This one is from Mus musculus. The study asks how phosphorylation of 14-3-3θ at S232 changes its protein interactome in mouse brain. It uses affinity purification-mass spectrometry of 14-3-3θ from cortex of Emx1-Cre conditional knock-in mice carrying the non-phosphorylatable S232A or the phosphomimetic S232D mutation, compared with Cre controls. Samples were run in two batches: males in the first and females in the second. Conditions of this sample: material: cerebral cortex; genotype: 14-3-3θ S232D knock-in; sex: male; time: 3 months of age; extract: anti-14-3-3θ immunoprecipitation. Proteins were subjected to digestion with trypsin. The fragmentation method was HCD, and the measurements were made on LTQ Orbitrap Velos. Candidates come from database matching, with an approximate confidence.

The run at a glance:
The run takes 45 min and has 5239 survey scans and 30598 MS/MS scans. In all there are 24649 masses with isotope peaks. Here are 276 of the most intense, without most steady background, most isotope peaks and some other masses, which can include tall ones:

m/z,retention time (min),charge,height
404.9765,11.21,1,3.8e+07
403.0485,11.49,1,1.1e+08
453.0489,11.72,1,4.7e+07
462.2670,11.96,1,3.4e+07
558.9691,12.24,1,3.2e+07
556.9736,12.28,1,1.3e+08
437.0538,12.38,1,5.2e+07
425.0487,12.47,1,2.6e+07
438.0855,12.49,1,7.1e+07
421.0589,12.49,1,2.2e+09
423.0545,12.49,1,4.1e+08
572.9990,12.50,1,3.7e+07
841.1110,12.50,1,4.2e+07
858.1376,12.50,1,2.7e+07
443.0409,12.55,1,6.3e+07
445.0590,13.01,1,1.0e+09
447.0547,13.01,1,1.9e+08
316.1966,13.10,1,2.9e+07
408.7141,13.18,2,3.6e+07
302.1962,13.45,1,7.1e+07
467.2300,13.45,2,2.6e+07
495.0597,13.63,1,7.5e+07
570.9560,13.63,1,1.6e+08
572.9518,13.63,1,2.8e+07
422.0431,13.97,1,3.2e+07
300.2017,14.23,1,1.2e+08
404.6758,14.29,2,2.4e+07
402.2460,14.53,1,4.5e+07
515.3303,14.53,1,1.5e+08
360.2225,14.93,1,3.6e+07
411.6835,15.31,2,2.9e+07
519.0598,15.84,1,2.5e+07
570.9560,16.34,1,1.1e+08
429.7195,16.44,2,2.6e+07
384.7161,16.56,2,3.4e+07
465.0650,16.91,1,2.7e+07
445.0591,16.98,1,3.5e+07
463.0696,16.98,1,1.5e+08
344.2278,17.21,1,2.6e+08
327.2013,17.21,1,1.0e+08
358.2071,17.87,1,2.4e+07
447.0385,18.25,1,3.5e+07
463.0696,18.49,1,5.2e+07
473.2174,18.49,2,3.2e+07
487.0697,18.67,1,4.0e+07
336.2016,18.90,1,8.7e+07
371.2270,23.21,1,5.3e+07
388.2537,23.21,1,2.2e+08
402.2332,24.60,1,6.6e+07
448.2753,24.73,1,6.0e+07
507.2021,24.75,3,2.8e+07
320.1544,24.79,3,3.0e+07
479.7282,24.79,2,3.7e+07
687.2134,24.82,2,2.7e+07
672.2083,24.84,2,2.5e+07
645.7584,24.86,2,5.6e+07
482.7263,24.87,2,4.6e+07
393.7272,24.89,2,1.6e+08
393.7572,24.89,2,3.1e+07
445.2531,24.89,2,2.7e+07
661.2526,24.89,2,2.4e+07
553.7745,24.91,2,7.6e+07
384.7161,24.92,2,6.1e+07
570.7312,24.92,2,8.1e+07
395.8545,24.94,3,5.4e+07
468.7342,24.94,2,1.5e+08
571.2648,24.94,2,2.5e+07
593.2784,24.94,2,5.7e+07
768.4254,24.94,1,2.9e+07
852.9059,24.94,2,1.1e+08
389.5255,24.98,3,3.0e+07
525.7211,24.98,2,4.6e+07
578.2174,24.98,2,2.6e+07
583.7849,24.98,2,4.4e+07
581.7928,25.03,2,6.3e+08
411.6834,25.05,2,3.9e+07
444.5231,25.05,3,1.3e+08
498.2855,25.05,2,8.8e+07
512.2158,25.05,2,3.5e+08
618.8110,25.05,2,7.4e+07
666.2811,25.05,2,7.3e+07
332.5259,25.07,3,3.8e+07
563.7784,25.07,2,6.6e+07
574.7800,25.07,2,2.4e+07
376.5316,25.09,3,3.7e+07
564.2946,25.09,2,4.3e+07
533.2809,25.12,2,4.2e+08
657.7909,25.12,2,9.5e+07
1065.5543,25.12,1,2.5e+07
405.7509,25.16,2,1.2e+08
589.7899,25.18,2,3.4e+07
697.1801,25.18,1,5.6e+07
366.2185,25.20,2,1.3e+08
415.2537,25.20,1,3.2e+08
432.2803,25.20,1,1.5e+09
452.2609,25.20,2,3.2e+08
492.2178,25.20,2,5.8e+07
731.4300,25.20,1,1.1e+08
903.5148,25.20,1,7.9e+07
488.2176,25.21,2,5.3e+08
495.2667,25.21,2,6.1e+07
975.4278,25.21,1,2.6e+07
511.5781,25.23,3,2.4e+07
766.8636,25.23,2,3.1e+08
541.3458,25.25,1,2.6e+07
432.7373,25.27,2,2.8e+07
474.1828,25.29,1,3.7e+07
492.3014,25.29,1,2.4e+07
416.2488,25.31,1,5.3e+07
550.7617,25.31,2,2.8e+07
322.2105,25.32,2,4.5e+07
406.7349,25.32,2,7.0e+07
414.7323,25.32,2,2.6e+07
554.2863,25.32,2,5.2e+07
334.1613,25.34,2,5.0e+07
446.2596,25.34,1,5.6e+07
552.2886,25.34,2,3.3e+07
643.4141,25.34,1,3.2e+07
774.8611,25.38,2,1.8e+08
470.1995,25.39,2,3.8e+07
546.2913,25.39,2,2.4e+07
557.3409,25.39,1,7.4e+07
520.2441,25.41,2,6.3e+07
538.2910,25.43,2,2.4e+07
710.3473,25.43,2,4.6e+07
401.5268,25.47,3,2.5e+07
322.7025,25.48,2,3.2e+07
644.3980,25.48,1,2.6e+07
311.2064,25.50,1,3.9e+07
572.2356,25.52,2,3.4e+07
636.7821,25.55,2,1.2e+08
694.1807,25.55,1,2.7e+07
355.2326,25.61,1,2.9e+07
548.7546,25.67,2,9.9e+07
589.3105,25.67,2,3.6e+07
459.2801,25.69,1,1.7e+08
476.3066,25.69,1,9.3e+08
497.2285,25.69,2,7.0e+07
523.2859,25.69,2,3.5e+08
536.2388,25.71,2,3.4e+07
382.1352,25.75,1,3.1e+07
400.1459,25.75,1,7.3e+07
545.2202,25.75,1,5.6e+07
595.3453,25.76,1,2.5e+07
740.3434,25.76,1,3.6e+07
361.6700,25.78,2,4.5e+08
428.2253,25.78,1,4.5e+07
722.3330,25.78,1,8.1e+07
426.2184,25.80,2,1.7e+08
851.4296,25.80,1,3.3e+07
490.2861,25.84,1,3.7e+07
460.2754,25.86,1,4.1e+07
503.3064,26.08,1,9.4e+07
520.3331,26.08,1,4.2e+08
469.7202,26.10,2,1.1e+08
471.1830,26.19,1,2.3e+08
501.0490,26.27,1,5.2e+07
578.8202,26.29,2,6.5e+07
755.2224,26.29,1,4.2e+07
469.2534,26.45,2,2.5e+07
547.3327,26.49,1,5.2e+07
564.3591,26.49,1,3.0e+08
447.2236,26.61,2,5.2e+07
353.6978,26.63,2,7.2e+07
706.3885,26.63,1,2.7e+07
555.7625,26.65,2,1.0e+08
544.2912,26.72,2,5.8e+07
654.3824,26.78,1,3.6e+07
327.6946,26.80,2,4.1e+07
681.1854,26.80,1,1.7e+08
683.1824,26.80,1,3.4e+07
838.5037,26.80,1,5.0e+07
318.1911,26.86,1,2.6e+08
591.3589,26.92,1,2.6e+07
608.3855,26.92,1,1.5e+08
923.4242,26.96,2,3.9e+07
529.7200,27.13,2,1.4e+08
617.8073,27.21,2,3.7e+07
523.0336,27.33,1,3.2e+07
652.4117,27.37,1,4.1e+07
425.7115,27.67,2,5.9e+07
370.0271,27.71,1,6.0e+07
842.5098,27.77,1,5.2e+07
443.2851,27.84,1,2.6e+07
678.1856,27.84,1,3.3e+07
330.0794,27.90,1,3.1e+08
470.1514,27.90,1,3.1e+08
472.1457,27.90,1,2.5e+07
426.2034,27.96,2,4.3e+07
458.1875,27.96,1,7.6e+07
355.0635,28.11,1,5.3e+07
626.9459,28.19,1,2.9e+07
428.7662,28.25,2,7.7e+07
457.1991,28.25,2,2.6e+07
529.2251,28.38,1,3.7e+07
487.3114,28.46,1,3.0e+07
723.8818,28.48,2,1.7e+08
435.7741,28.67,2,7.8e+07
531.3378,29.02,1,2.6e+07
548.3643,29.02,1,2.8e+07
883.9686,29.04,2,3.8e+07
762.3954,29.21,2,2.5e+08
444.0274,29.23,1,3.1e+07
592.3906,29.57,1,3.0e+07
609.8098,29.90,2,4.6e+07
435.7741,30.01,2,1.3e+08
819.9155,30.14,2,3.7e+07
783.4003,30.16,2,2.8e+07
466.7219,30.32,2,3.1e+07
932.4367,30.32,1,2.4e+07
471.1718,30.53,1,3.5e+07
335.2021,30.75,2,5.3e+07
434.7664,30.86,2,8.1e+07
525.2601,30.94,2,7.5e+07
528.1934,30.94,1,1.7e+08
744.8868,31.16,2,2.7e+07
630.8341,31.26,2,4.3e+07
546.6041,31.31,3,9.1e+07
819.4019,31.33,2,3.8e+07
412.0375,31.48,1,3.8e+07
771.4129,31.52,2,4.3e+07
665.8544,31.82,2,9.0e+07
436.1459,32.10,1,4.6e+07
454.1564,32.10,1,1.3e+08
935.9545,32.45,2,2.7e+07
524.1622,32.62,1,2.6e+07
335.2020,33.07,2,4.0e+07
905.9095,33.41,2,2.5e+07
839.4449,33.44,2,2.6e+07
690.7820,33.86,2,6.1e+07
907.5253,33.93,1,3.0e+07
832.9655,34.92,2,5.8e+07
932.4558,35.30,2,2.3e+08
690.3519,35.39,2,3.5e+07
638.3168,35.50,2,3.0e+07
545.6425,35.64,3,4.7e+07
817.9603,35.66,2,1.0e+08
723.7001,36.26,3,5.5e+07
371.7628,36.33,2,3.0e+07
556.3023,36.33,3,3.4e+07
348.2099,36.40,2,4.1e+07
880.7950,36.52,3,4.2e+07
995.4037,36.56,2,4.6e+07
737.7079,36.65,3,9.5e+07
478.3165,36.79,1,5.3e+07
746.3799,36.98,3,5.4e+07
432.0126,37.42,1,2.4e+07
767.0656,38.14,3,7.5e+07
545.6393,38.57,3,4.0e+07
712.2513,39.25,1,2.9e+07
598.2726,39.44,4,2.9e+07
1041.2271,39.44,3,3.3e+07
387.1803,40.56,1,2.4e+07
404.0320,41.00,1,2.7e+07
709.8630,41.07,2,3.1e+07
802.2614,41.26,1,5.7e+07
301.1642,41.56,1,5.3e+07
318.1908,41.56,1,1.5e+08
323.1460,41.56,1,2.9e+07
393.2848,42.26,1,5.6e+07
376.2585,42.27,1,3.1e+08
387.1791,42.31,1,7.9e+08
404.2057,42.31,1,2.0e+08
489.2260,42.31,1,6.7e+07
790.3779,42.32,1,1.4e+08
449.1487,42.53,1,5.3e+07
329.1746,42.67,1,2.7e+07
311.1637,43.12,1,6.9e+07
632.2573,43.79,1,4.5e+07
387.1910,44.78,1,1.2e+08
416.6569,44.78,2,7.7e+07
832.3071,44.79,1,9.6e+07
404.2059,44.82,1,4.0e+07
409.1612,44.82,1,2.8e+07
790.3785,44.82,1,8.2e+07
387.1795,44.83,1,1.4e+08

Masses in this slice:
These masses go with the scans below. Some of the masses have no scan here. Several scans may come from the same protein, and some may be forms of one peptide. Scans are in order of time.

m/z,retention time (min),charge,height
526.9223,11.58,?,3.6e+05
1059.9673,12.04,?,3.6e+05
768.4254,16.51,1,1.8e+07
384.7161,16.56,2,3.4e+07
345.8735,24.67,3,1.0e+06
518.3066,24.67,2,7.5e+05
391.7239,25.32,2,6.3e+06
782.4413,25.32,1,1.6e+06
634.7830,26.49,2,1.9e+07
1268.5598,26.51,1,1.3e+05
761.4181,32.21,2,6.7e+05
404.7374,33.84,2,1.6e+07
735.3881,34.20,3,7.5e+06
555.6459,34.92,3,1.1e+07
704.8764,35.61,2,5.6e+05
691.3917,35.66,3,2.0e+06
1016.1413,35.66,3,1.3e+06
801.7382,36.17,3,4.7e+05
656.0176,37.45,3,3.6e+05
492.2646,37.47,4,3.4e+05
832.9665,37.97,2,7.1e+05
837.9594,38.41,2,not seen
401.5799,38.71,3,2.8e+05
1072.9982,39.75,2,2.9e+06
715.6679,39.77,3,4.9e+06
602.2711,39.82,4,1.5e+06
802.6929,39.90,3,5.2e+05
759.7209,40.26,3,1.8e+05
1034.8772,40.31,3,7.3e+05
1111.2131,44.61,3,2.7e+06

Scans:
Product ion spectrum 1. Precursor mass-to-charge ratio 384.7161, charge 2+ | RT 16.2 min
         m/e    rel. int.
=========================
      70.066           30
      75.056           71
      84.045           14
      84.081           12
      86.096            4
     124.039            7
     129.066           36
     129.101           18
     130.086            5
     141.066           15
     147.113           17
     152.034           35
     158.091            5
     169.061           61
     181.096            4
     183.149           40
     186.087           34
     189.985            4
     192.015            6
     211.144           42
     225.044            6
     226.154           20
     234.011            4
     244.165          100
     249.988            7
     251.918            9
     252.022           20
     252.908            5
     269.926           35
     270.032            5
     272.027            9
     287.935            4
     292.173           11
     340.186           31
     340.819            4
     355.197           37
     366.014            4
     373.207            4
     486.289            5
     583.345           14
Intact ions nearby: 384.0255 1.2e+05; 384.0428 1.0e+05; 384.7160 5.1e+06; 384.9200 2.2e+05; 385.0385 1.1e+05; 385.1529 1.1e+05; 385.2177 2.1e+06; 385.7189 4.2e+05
Fragment annotation: 147.11 y1; 244.17 y2; 373.21 y3; 486.29 y4; 583.35 y5; 292.17 y5++; 186.09 b2; 129.10 y1-H2O; 130.09 y1-NH3; 226.15 y2-H2O; 355.20 y3-H2O; 169.06 b2-NH3; 158.09 a2; 183.15 int PL-CO; 211.14 int PL; 340.19 int PLE; 70.07 P immonium; 84.05 E-H2O immonium; 84.08 K-NH3 immonium; 86.10 L/I immonium
Hits:
#1 GQPLEPK (confident)

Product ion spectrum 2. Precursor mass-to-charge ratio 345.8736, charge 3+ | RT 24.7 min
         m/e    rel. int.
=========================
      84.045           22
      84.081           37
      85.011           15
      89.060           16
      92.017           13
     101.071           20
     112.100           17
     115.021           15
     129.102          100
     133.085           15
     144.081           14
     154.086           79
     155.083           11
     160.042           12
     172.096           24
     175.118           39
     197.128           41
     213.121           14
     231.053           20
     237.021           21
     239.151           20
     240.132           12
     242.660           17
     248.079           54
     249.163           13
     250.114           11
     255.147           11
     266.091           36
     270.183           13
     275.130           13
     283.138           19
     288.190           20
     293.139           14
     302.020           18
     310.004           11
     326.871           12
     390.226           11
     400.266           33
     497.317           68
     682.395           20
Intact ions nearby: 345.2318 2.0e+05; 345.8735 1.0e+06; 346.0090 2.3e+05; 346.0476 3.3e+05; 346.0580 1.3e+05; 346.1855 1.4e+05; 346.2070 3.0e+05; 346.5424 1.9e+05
Fragment annotation: 175.12 y1; 400.27 y3; 497.32 y4; 249.16 y4++; 682.40 y6; 390.23 y7++; 239.15 b2-H2O; 240.13 b2-NH3; 101.07 a1; 283.14 int PGQ; 84.05 Q-NH3 immonium; 84.08 K-NH3 immonium
Hits:
#1 QKPGQPPKR (confident)

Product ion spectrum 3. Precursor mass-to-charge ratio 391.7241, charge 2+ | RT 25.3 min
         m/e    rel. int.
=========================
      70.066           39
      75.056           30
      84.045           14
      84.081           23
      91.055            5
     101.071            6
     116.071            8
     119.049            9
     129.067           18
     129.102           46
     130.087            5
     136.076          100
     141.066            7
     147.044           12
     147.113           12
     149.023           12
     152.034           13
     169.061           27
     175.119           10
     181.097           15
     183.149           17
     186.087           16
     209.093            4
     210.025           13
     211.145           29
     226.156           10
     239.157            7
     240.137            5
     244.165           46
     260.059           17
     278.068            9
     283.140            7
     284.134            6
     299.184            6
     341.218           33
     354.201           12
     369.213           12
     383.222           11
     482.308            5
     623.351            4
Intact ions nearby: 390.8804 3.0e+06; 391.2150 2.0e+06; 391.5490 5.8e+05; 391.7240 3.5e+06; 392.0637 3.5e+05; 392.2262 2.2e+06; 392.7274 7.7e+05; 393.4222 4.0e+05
Relative to scan 1, the neutral mass is about 14.02 Da heavier. Shared peaks include that scan's b2, y1 and y2. Moved by the same mass, divided by the ion's charge: that scan's y5++ to 299.18.
Fragment annotation: 147.11 y1; 244.17 y2; 299.18 y5++; 186.09 b2; 283.14 b3; 129.10 y1-H2O; 130.09 y1-NH3; 226.16 y2-H2O; 369.21 y3-H2O; 169.06 b2-NH3; 354.20 int PLE(me); 70.07 P immonium; 84.05 Q-NH3 immonium; 84.08 K-NH3 immonium; 101.07 Q immonium
Hits:
#1 GQPLE(me)PK (fairly confident)

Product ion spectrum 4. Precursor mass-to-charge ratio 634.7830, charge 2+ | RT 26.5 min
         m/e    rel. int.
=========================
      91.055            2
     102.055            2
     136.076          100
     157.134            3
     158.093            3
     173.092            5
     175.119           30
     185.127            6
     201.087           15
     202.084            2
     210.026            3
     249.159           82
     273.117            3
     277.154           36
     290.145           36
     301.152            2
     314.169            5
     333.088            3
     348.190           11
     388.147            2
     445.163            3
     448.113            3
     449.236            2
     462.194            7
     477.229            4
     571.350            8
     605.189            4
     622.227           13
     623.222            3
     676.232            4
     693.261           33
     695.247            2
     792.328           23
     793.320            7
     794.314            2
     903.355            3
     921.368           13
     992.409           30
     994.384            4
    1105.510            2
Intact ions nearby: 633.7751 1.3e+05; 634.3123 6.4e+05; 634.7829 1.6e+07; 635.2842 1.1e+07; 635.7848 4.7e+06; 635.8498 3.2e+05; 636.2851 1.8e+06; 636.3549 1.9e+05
Fragment annotation: 175.12 y1; 290.15 y2; 462.19 y4; 622.23 y5; 693.26 y6; 792.33 y7; 921.37 y8; 992.41 y9; 277.15 b2; 348.19 b3; 477.23 b4; 158.09 y1-NH3; 273.12 y2-NH3; 388.15 y3-NH3; 445.16 y4-NH3; 676.23 y6-NH3; 903.36 y8-H2O; 249.16 a2; 449.24 a4; 157.13 int LA-CO; 173.09 int AE-CO; 185.13 int LA; 201.09 int AE; 314.17 int LAE; 333.09 int C(cam)GD; 448.11 int C(cam)GDD; 102.06 E immonium; 136.08 Y immonium
Hits:
#1 YLAEVAC(cam)GDDR (confident)

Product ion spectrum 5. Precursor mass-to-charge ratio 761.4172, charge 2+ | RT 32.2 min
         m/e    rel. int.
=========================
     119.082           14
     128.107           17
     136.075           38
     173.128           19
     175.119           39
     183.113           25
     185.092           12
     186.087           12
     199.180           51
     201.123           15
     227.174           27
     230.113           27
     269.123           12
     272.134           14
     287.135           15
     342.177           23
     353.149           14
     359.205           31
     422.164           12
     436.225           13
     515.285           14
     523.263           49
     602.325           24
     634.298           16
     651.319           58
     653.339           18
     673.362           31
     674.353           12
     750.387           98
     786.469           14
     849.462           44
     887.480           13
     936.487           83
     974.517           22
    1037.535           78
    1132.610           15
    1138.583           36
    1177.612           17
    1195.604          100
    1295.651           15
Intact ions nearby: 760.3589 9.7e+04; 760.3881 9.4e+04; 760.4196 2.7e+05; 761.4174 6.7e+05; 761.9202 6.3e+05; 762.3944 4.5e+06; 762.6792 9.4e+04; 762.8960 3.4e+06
Fragment annotation: 175.12 y1; 359.21 y3; 515.29 y5; 602.33 y6; 673.36 y7; 1132.61 y12; 1295.65 y13; 227.17 b2; 849.46 b8; 342.18 y3-NH3; 199.18 a2; 136.08 Y immonium
Hits:
#1 LIYTASSLASGVPSR (confident)

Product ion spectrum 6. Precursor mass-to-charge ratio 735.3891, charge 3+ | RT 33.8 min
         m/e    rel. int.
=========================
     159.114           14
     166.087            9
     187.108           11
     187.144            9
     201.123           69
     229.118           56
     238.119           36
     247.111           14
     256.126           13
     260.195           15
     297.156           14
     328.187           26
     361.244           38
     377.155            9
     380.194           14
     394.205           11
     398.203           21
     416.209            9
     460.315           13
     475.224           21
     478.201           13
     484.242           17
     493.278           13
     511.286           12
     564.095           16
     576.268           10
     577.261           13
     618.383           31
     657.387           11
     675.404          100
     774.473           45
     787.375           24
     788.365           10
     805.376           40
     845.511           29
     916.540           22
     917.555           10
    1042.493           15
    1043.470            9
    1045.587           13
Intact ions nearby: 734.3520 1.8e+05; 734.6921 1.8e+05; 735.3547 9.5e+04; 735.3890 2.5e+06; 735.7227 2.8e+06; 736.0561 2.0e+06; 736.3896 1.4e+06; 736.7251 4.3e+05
Fragment annotation: none made
Hits: unassigned

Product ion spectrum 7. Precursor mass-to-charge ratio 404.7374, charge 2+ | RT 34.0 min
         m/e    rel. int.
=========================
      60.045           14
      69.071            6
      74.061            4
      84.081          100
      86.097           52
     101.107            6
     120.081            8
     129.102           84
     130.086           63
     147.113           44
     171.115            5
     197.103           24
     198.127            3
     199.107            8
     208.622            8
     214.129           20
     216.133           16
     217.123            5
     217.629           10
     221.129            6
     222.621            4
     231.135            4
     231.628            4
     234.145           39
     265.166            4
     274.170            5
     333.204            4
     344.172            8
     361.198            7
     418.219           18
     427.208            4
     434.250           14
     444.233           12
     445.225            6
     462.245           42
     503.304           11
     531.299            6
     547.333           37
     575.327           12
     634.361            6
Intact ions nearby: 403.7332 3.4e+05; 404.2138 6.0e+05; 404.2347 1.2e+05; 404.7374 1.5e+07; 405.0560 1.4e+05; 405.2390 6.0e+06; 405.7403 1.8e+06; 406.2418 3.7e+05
Fragment annotation: 147.11 y1; 234.15 y2; 214.13 b2; 361.20 b3; 462.25 b4; 231.63 b4++; 575.33 b5; 129.10 y1-H2O; 130.09 y1-NH3; 216.13 y2-H2O; 197.10 b2-NH3; 344.17 b3-NH3; 444.23 b4-H2O; 222.62 b4-H2O++; 333.20 a3; 434.25 a4; 547.33 a5; 60.05 S immonium; 74.06 T immonium; 84.08 K-NH3 immonium; 86.10 L/I immonium; 101.11 K immonium; 120.08 F immonium
Hits:
#1 GRFTISK (leaning)

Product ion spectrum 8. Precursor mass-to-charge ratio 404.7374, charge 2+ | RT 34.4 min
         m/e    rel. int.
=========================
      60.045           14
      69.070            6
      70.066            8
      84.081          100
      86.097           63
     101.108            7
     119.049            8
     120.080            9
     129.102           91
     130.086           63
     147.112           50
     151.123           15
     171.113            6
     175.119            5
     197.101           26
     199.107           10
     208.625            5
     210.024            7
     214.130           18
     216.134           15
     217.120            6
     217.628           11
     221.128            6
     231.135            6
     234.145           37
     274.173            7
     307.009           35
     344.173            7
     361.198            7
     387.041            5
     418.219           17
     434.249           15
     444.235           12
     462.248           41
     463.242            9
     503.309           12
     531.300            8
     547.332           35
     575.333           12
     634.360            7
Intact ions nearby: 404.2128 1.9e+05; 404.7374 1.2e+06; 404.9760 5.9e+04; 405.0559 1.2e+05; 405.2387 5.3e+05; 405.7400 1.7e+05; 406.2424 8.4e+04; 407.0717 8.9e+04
Fragment annotation: 147.11 y1; 234.15 y2; 214.13 b2; 361.20 b3; 462.25 b4; 575.33 b5; 129.10 y1-H2O; 130.09 y1-NH3; 216.13 y2-H2O; 217.12 y2-NH3; 197.10 b2-NH3; 344.17 b3-NH3; 444.24 b4-H2O; 434.25 a4; 547.33 a5; 60.05 S immonium; 84.08 K-NH3 immonium; 86.10 L/I immonium; 101.11 K immonium; 120.08 F immonium
Hits:
#1 GRFTISK (leaning)

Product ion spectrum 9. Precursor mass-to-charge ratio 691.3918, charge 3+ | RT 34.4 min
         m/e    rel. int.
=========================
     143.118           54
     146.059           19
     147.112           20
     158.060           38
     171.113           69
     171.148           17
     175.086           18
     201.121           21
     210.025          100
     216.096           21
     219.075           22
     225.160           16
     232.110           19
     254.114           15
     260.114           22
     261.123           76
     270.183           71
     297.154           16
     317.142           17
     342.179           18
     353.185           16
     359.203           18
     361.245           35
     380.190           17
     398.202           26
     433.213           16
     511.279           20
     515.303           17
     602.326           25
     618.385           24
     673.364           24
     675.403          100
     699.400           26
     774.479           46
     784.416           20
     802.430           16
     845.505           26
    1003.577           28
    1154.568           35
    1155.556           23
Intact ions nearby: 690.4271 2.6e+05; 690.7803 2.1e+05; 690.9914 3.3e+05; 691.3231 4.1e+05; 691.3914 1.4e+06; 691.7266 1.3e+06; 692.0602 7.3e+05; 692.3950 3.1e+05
Fragment annotation: none made
Hits: unknown

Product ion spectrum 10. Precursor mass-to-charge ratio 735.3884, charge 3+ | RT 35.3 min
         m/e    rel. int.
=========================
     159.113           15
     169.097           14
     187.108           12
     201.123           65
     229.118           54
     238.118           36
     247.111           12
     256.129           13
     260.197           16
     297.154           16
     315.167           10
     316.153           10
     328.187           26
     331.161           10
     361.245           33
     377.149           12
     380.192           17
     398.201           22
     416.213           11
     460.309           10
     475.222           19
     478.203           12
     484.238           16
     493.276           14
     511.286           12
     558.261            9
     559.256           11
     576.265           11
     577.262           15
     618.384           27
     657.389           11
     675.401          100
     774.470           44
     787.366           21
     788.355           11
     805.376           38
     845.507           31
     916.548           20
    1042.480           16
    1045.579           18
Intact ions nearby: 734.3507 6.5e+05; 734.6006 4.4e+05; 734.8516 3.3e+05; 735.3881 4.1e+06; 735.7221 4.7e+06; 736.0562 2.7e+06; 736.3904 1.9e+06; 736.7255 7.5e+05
Fragment annotation: none made
Hits: no confident match

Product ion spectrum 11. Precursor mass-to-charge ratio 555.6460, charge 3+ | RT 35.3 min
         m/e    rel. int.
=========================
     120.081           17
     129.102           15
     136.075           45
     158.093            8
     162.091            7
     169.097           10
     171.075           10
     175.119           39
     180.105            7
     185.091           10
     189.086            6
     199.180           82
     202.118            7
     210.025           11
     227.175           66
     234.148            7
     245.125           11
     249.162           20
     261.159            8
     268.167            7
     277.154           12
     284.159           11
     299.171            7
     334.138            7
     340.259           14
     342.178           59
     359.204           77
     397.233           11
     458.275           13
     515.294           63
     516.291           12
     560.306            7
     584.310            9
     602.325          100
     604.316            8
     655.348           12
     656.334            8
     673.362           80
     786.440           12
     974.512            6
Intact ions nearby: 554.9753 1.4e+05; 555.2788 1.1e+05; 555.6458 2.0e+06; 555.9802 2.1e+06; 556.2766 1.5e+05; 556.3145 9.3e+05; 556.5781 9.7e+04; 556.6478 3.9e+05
Fragment annotation: 175.12 y1; 359.20 y3; 180.11 y3++; 458.28 y4; 515.29 y5; 602.33 y6; 673.36 y7; 786.44 y8; 227.18 b2; 340.26 b3; 158.09 y1-NH3; 245.13 y2-NH3; 342.18 y3-NH3; 584.31 y6-H2O; 655.35 y7-H2O; 656.33 y7-NH3; 199.18 a2; 171.08 int ST-H2O; 185.09 int PS; 189.09 int ST; 249.16 int IY-CO; 277.15 int IY; 284.16 int VPS; 136.08 Y immonium
Hits:
#1 LLIYSTSTLASGVPSR (leaning)

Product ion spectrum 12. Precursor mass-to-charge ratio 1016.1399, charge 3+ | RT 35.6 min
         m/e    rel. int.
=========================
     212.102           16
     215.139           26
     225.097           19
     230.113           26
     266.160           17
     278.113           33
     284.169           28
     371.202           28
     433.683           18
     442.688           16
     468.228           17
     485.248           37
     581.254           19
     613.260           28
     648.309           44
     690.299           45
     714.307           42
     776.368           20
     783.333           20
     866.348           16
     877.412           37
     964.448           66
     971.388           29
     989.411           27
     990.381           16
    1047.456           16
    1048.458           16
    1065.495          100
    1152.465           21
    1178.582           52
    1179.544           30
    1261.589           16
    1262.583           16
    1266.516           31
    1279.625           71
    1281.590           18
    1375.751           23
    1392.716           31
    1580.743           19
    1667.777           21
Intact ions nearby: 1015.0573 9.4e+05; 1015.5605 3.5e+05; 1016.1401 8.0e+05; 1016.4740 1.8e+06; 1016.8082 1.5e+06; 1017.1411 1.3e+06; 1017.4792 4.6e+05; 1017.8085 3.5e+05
Fragment annotation: 284.17 y2; 371.20 y3; 485.25 y4; 648.31 y5; 776.37 y6; 877.41 y7; 964.45 y8; 1065.50 y9; 1178.58 y10; 1279.63 y11; 1392.72 y12; 714.31 b7; 989.41 b9; 1152.47 b10; 1266.52 b11; 266.16 y2-H2O; 468.23 y4-NH3; 1048.46 y9-NH3; 1262.58 y11-NH3; 971.39 b9-H2O; 212.10 int TQ-H2O; 215.14 int TL; 225.10 int SH; 230.11 int TQ; 278.11 int YN; 613.26 int PQNSAD
Hits:
#1 TPQNSADC(pam)TYNLSSTLTLTSTQYNSHK (leaning)

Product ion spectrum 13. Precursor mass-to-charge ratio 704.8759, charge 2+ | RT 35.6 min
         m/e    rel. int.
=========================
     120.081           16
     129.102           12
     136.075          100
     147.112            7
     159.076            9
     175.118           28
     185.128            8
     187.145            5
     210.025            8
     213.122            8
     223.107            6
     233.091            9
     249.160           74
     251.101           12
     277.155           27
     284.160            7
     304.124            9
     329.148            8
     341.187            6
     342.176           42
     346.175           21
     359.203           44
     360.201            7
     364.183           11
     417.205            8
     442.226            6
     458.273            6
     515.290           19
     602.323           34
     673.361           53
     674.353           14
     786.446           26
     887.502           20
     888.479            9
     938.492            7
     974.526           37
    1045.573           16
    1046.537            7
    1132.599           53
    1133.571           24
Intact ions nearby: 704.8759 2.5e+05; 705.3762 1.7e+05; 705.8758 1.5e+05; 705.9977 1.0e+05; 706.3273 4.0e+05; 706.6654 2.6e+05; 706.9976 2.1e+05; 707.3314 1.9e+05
Against scan 5, this peptide measures about 113.08 Da lighter. Shared peaks include that scan's y1, y3, y5, y6, y7 and y12.
Fragment annotation: 175.12 y1; 359.20 y3; 458.27 y4; 515.29 y5; 602.32 y6; 673.36 y7; 786.45 y8; 1132.60 y12; 277.16 b2; 341.19 y3-H2O; 342.18 y3-NH3; 249.16 a2; 159.08 int AS; 185.13 int LA; 284.16 int VPS; 136.08 Y immonium
Hits:
#1 IYTASSLASGVPSR (confident)

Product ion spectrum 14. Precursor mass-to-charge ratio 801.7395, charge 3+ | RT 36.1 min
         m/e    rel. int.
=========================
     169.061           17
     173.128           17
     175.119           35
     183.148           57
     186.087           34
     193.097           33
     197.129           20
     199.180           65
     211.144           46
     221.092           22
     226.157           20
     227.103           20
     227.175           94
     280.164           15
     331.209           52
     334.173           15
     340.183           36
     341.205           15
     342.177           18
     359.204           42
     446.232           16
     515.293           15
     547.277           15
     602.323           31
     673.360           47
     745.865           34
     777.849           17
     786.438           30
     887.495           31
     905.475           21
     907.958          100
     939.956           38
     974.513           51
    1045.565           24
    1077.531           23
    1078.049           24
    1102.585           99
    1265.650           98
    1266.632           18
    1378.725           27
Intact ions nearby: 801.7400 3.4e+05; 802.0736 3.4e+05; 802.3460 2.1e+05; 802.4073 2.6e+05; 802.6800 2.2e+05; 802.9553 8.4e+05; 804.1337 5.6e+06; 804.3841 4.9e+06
Fragment annotation: none made
Hits: unidentified

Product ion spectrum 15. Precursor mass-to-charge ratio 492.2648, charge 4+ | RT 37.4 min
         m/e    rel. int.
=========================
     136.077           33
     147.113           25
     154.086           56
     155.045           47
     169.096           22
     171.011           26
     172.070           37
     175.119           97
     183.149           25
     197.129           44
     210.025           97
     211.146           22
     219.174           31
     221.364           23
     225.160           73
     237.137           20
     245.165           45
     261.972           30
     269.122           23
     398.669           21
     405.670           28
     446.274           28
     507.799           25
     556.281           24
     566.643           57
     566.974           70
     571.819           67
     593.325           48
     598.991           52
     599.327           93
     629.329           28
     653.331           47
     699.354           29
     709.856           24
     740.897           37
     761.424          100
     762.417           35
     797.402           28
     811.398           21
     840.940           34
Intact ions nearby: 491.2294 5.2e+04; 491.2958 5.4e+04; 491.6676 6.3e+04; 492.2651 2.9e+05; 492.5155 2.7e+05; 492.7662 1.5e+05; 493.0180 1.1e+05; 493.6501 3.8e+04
Fragment annotation: 175.12 y1; 446.27 y4; 593.33 y5; 761.42 y7; 507.80 y9++; 571.82 y10++; 629.33 y11++; 566.64 y15+++; 598.99 y16+++; 172.07 b2; 269.12 b3; 840.94 y15-NH3++; 155.05 b2-NH3; 653.33 int PGNIRD; 566.97 y15+++ iso1; 599.33 y16+++ iso1
Hits:
#1 GNPGNIRDQPRPAFSAIR (fairly confident)

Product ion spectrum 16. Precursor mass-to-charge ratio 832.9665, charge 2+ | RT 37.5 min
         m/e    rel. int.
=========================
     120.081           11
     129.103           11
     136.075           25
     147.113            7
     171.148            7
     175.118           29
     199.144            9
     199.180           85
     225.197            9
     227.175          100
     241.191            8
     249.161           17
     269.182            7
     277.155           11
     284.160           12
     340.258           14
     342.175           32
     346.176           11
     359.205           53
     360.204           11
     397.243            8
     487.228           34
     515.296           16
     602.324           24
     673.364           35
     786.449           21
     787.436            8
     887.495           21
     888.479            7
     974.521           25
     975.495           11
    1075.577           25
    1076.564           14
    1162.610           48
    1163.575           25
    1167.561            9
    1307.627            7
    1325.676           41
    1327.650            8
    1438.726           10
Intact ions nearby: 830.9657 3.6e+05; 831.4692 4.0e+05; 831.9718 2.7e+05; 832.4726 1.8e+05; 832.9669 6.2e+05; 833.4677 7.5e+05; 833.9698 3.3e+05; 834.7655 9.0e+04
Fragment annotation: 175.12 y1; 359.21 y3; 515.30 y5; 602.32 y6; 673.36 y7; 786.45 y8; 887.50 y9; 974.52 y10; 1075.58 y11; 1162.61 y12; 1325.68 y13; 227.18 b2; 340.26 b3; 342.18 y3-NH3; 199.18 a2; 249.16 int IY-CO; 277.16 int IY; 284.16 int VPS; 136.08 Y immonium
Hits:
#1 LLIYSTSTLASGVPSR (leaning)

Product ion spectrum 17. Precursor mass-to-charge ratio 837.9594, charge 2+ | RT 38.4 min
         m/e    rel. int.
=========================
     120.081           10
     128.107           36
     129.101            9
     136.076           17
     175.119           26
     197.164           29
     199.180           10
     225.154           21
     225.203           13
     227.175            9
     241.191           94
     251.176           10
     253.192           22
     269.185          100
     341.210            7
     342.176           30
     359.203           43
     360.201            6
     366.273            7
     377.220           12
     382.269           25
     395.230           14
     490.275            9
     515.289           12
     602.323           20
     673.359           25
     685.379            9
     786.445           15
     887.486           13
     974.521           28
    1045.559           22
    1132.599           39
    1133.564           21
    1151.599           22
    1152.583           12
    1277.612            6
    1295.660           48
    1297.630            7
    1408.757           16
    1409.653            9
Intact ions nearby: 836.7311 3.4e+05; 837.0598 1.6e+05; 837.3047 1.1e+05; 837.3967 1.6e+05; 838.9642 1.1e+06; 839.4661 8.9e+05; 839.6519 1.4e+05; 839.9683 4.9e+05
Fragment annotation: 175.12 y1; 359.20 y3; 515.29 y5; 602.32 y6; 673.36 y7; 786.45 y8; 269.19 b2; 382.27 b3; 342.18 y3-NH3; 251.18 b2-H2O; 128.11 a1; 241.19 a2; 199.18 int LI-CO; 227.18 int LI; 136.08 Y immonium
Hits:
#1 (ac)-LLIYAASDLASGVPSR (fairly confident)

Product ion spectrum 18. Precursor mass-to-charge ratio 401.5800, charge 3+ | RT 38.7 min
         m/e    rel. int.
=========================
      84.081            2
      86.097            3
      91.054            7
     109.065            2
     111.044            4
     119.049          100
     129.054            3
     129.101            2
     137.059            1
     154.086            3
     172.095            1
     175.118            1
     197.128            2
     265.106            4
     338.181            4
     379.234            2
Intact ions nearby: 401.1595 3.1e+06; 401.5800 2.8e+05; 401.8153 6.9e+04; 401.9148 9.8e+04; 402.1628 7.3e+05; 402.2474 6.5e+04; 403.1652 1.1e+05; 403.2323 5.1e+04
Fragment annotation: none made
Hits: no reliable match

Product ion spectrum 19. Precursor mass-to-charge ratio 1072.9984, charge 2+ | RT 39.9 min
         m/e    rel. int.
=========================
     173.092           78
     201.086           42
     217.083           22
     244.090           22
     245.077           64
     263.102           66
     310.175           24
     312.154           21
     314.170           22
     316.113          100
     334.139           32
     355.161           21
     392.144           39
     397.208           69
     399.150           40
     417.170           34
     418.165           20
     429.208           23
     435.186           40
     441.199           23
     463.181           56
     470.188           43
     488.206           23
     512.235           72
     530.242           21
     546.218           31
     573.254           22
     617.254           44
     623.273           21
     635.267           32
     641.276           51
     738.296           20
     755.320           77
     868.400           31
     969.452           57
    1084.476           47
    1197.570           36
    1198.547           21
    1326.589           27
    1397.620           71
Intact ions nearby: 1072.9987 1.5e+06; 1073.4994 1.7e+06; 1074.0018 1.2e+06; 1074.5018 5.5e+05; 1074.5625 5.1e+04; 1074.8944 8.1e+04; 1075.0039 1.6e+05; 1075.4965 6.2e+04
Fragment annotation: 310.18 y2; 397.21 y3; 512.24 y4; 641.28 y5; 755.32 y6; 868.40 y7; 969.45 y8; 1084.48 y9; 1197.57 y10; 173.09 b2; 435.19 b4; 635.27 b6; 738.30 y6-NH3; 546.22 b5-H2O; 617.25 b6-H2O; 201.09 int EA; 217.08 int DT; 244.09 int NE; 245.08 int DE; 263.10 int FD; 314.17 int EAI; 316.11 int DEA; 334.14 int AFD; 392.14 int FDE; 463.18 int AFDE
Hits:
#1 TAFDEAIAELDTLNEDSYK (confident)

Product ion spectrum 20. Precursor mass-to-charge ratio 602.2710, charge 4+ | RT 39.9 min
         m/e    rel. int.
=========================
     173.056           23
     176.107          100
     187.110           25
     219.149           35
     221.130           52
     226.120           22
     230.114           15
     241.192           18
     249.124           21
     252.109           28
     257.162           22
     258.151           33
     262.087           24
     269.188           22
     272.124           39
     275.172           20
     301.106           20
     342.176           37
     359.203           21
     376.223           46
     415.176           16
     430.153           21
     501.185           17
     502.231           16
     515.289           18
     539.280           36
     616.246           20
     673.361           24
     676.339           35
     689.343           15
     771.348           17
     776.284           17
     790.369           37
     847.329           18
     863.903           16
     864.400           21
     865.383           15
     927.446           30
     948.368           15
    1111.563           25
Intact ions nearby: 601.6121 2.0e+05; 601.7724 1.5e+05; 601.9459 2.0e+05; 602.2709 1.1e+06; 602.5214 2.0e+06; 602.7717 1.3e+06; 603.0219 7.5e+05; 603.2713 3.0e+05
Fragment annotation: 275.17 y2; 376.22 y3; 539.28 y4; 676.34 y5; 226.12 y5+++; 927.45 y7; 1111.56 y9; 689.34 y11++; 863.90 y14++; 173.06 b2; 272.12 b3; 257.16 y2-H2O; 502.23 b5-H2O; 415.18 int NHY; 864.40 y14++ iso1
Hits:
#1 GDVFTC(cam)SVM(diox)HEALHNHYTQK (fairly confident)

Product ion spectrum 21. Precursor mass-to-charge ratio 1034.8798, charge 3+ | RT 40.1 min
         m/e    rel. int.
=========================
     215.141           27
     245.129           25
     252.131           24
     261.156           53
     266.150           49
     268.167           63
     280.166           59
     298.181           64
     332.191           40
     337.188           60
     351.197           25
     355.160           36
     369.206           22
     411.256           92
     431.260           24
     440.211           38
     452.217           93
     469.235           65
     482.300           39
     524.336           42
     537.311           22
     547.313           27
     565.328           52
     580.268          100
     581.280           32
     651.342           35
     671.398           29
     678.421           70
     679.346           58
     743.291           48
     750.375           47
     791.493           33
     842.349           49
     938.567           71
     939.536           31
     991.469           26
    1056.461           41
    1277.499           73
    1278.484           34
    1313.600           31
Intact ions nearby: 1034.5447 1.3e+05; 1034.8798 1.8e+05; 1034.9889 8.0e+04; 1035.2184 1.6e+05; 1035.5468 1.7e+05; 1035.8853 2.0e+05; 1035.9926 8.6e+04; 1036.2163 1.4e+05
Fragment annotation: none made
Hits: no confident match

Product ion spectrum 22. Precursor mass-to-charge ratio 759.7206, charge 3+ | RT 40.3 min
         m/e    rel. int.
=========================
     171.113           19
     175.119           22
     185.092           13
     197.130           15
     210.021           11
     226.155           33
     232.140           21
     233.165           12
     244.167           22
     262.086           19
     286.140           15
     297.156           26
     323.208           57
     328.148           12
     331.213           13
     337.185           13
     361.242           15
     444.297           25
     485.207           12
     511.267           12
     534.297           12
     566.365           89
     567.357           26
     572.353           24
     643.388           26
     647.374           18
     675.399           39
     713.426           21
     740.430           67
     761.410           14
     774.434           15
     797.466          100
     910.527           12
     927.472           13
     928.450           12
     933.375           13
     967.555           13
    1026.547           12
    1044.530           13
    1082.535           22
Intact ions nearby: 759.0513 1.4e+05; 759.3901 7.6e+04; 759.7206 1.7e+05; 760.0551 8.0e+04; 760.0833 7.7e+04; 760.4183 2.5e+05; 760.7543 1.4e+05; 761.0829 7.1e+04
Fragment annotation: 175.12 y1; 232.14 y2; 331.21 y3; 444.30 y4; 572.35 y5; 643.39 y6; 740.43 y7; 797.47 y8; 967.56 y10; 1082.54 y21++; 171.11 b2; 286.14 int LDG; 297.16 int PAQ
Hits:
#1 LGAESQFSDFLDGLGPAQIVGR (confident)

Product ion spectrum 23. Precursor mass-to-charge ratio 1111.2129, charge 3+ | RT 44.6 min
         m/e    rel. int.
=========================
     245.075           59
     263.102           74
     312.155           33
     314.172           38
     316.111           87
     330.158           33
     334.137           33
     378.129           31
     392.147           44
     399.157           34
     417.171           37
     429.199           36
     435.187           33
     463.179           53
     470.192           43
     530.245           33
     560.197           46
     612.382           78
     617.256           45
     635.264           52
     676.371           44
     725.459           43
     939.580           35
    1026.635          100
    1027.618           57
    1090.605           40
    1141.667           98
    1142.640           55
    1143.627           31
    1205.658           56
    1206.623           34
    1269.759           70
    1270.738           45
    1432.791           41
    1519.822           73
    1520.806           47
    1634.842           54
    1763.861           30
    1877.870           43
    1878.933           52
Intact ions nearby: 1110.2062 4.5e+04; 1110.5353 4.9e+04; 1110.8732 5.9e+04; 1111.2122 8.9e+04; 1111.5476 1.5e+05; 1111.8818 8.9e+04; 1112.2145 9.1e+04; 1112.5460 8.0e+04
Fragment annotation: 676.37 y5; 1205.66 y10; 435.19 b4; 635.26 b6; 612.38 y5-CH4SO; 1026.64 y9-CH4SO; 1269.76 y11-CH4SO; 417.17 b4-H2O; 617.26 b6-H2O
Hits:
#1 TAFDEAIAELDTLNEDSYKDSTLIM(ox)QLLR (tentative)

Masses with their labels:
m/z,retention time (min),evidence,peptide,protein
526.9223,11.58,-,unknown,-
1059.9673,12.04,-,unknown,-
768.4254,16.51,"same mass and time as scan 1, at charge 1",GQPLEPK,-
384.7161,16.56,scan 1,GQPLEPK,-
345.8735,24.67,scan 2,QKPGQPPKR,-
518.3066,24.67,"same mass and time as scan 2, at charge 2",QKPGQPPKR,-
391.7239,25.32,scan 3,GQPLE(me)PK,-
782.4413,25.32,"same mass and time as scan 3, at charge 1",GQPLE(me)PK,-
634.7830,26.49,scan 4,YLAEVAC(cam)GDDR,Ywhaq
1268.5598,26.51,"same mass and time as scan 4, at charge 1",YLAEVAC(cam)GDDR,Ywhaq
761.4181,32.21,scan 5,LIYTASSLASGVPSR,-
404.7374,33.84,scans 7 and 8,GRFTISK (uncertain),-
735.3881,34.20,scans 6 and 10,unknown,-
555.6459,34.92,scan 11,LLIYSTSTLASGVPSR (uncertain),-
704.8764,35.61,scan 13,IYTASSLASGVPSR,-
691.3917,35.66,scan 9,unknown,-
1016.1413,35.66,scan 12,TPQNSADC(pam)TYNLSSTLTLTSTQYNSHK (uncertain),-
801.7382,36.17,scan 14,unknown,-
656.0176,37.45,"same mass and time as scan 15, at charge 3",GNPGNIRDQPRPAFSAIR,C1qa
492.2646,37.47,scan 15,GNPGNIRDQPRPAFSAIR,C1qa
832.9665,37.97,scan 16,LLIYSTSTLASGVPSR (uncertain),-
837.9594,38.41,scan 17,(ac)-LLIYAASDLASGVPSR,-
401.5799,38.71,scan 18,unknown,-
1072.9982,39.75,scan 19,TAFDEAIAELDTLNEDSYK,Ywhaq
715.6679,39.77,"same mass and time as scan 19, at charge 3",TAFDEAIAELDTLNEDSYK,Ywhaq
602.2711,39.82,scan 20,GDVFTC(cam)SVM(diox)HEALHNHYTQK,-
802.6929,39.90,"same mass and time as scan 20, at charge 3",GDVFTC(cam)SVM(diox)HEALHNHYTQK,-
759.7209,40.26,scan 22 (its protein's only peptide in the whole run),LGAESQFSDFLDGLGPAQIVGR,Rims3 (rests on one peptide)
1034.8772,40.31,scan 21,unknown,-
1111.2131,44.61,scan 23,TAFDEAIAELDTLNEDSYKDSTLIM(ox)QLLR (uncertain),"Ywhaq, if the peptide is right"

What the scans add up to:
- Scans 4 and 19: 2 peptides of 14-3-3 protein theta (Ywhaq, P68254). These scans cover residues 128-138 and 194-212 of its 245 residues. Scan 23 may belong here too.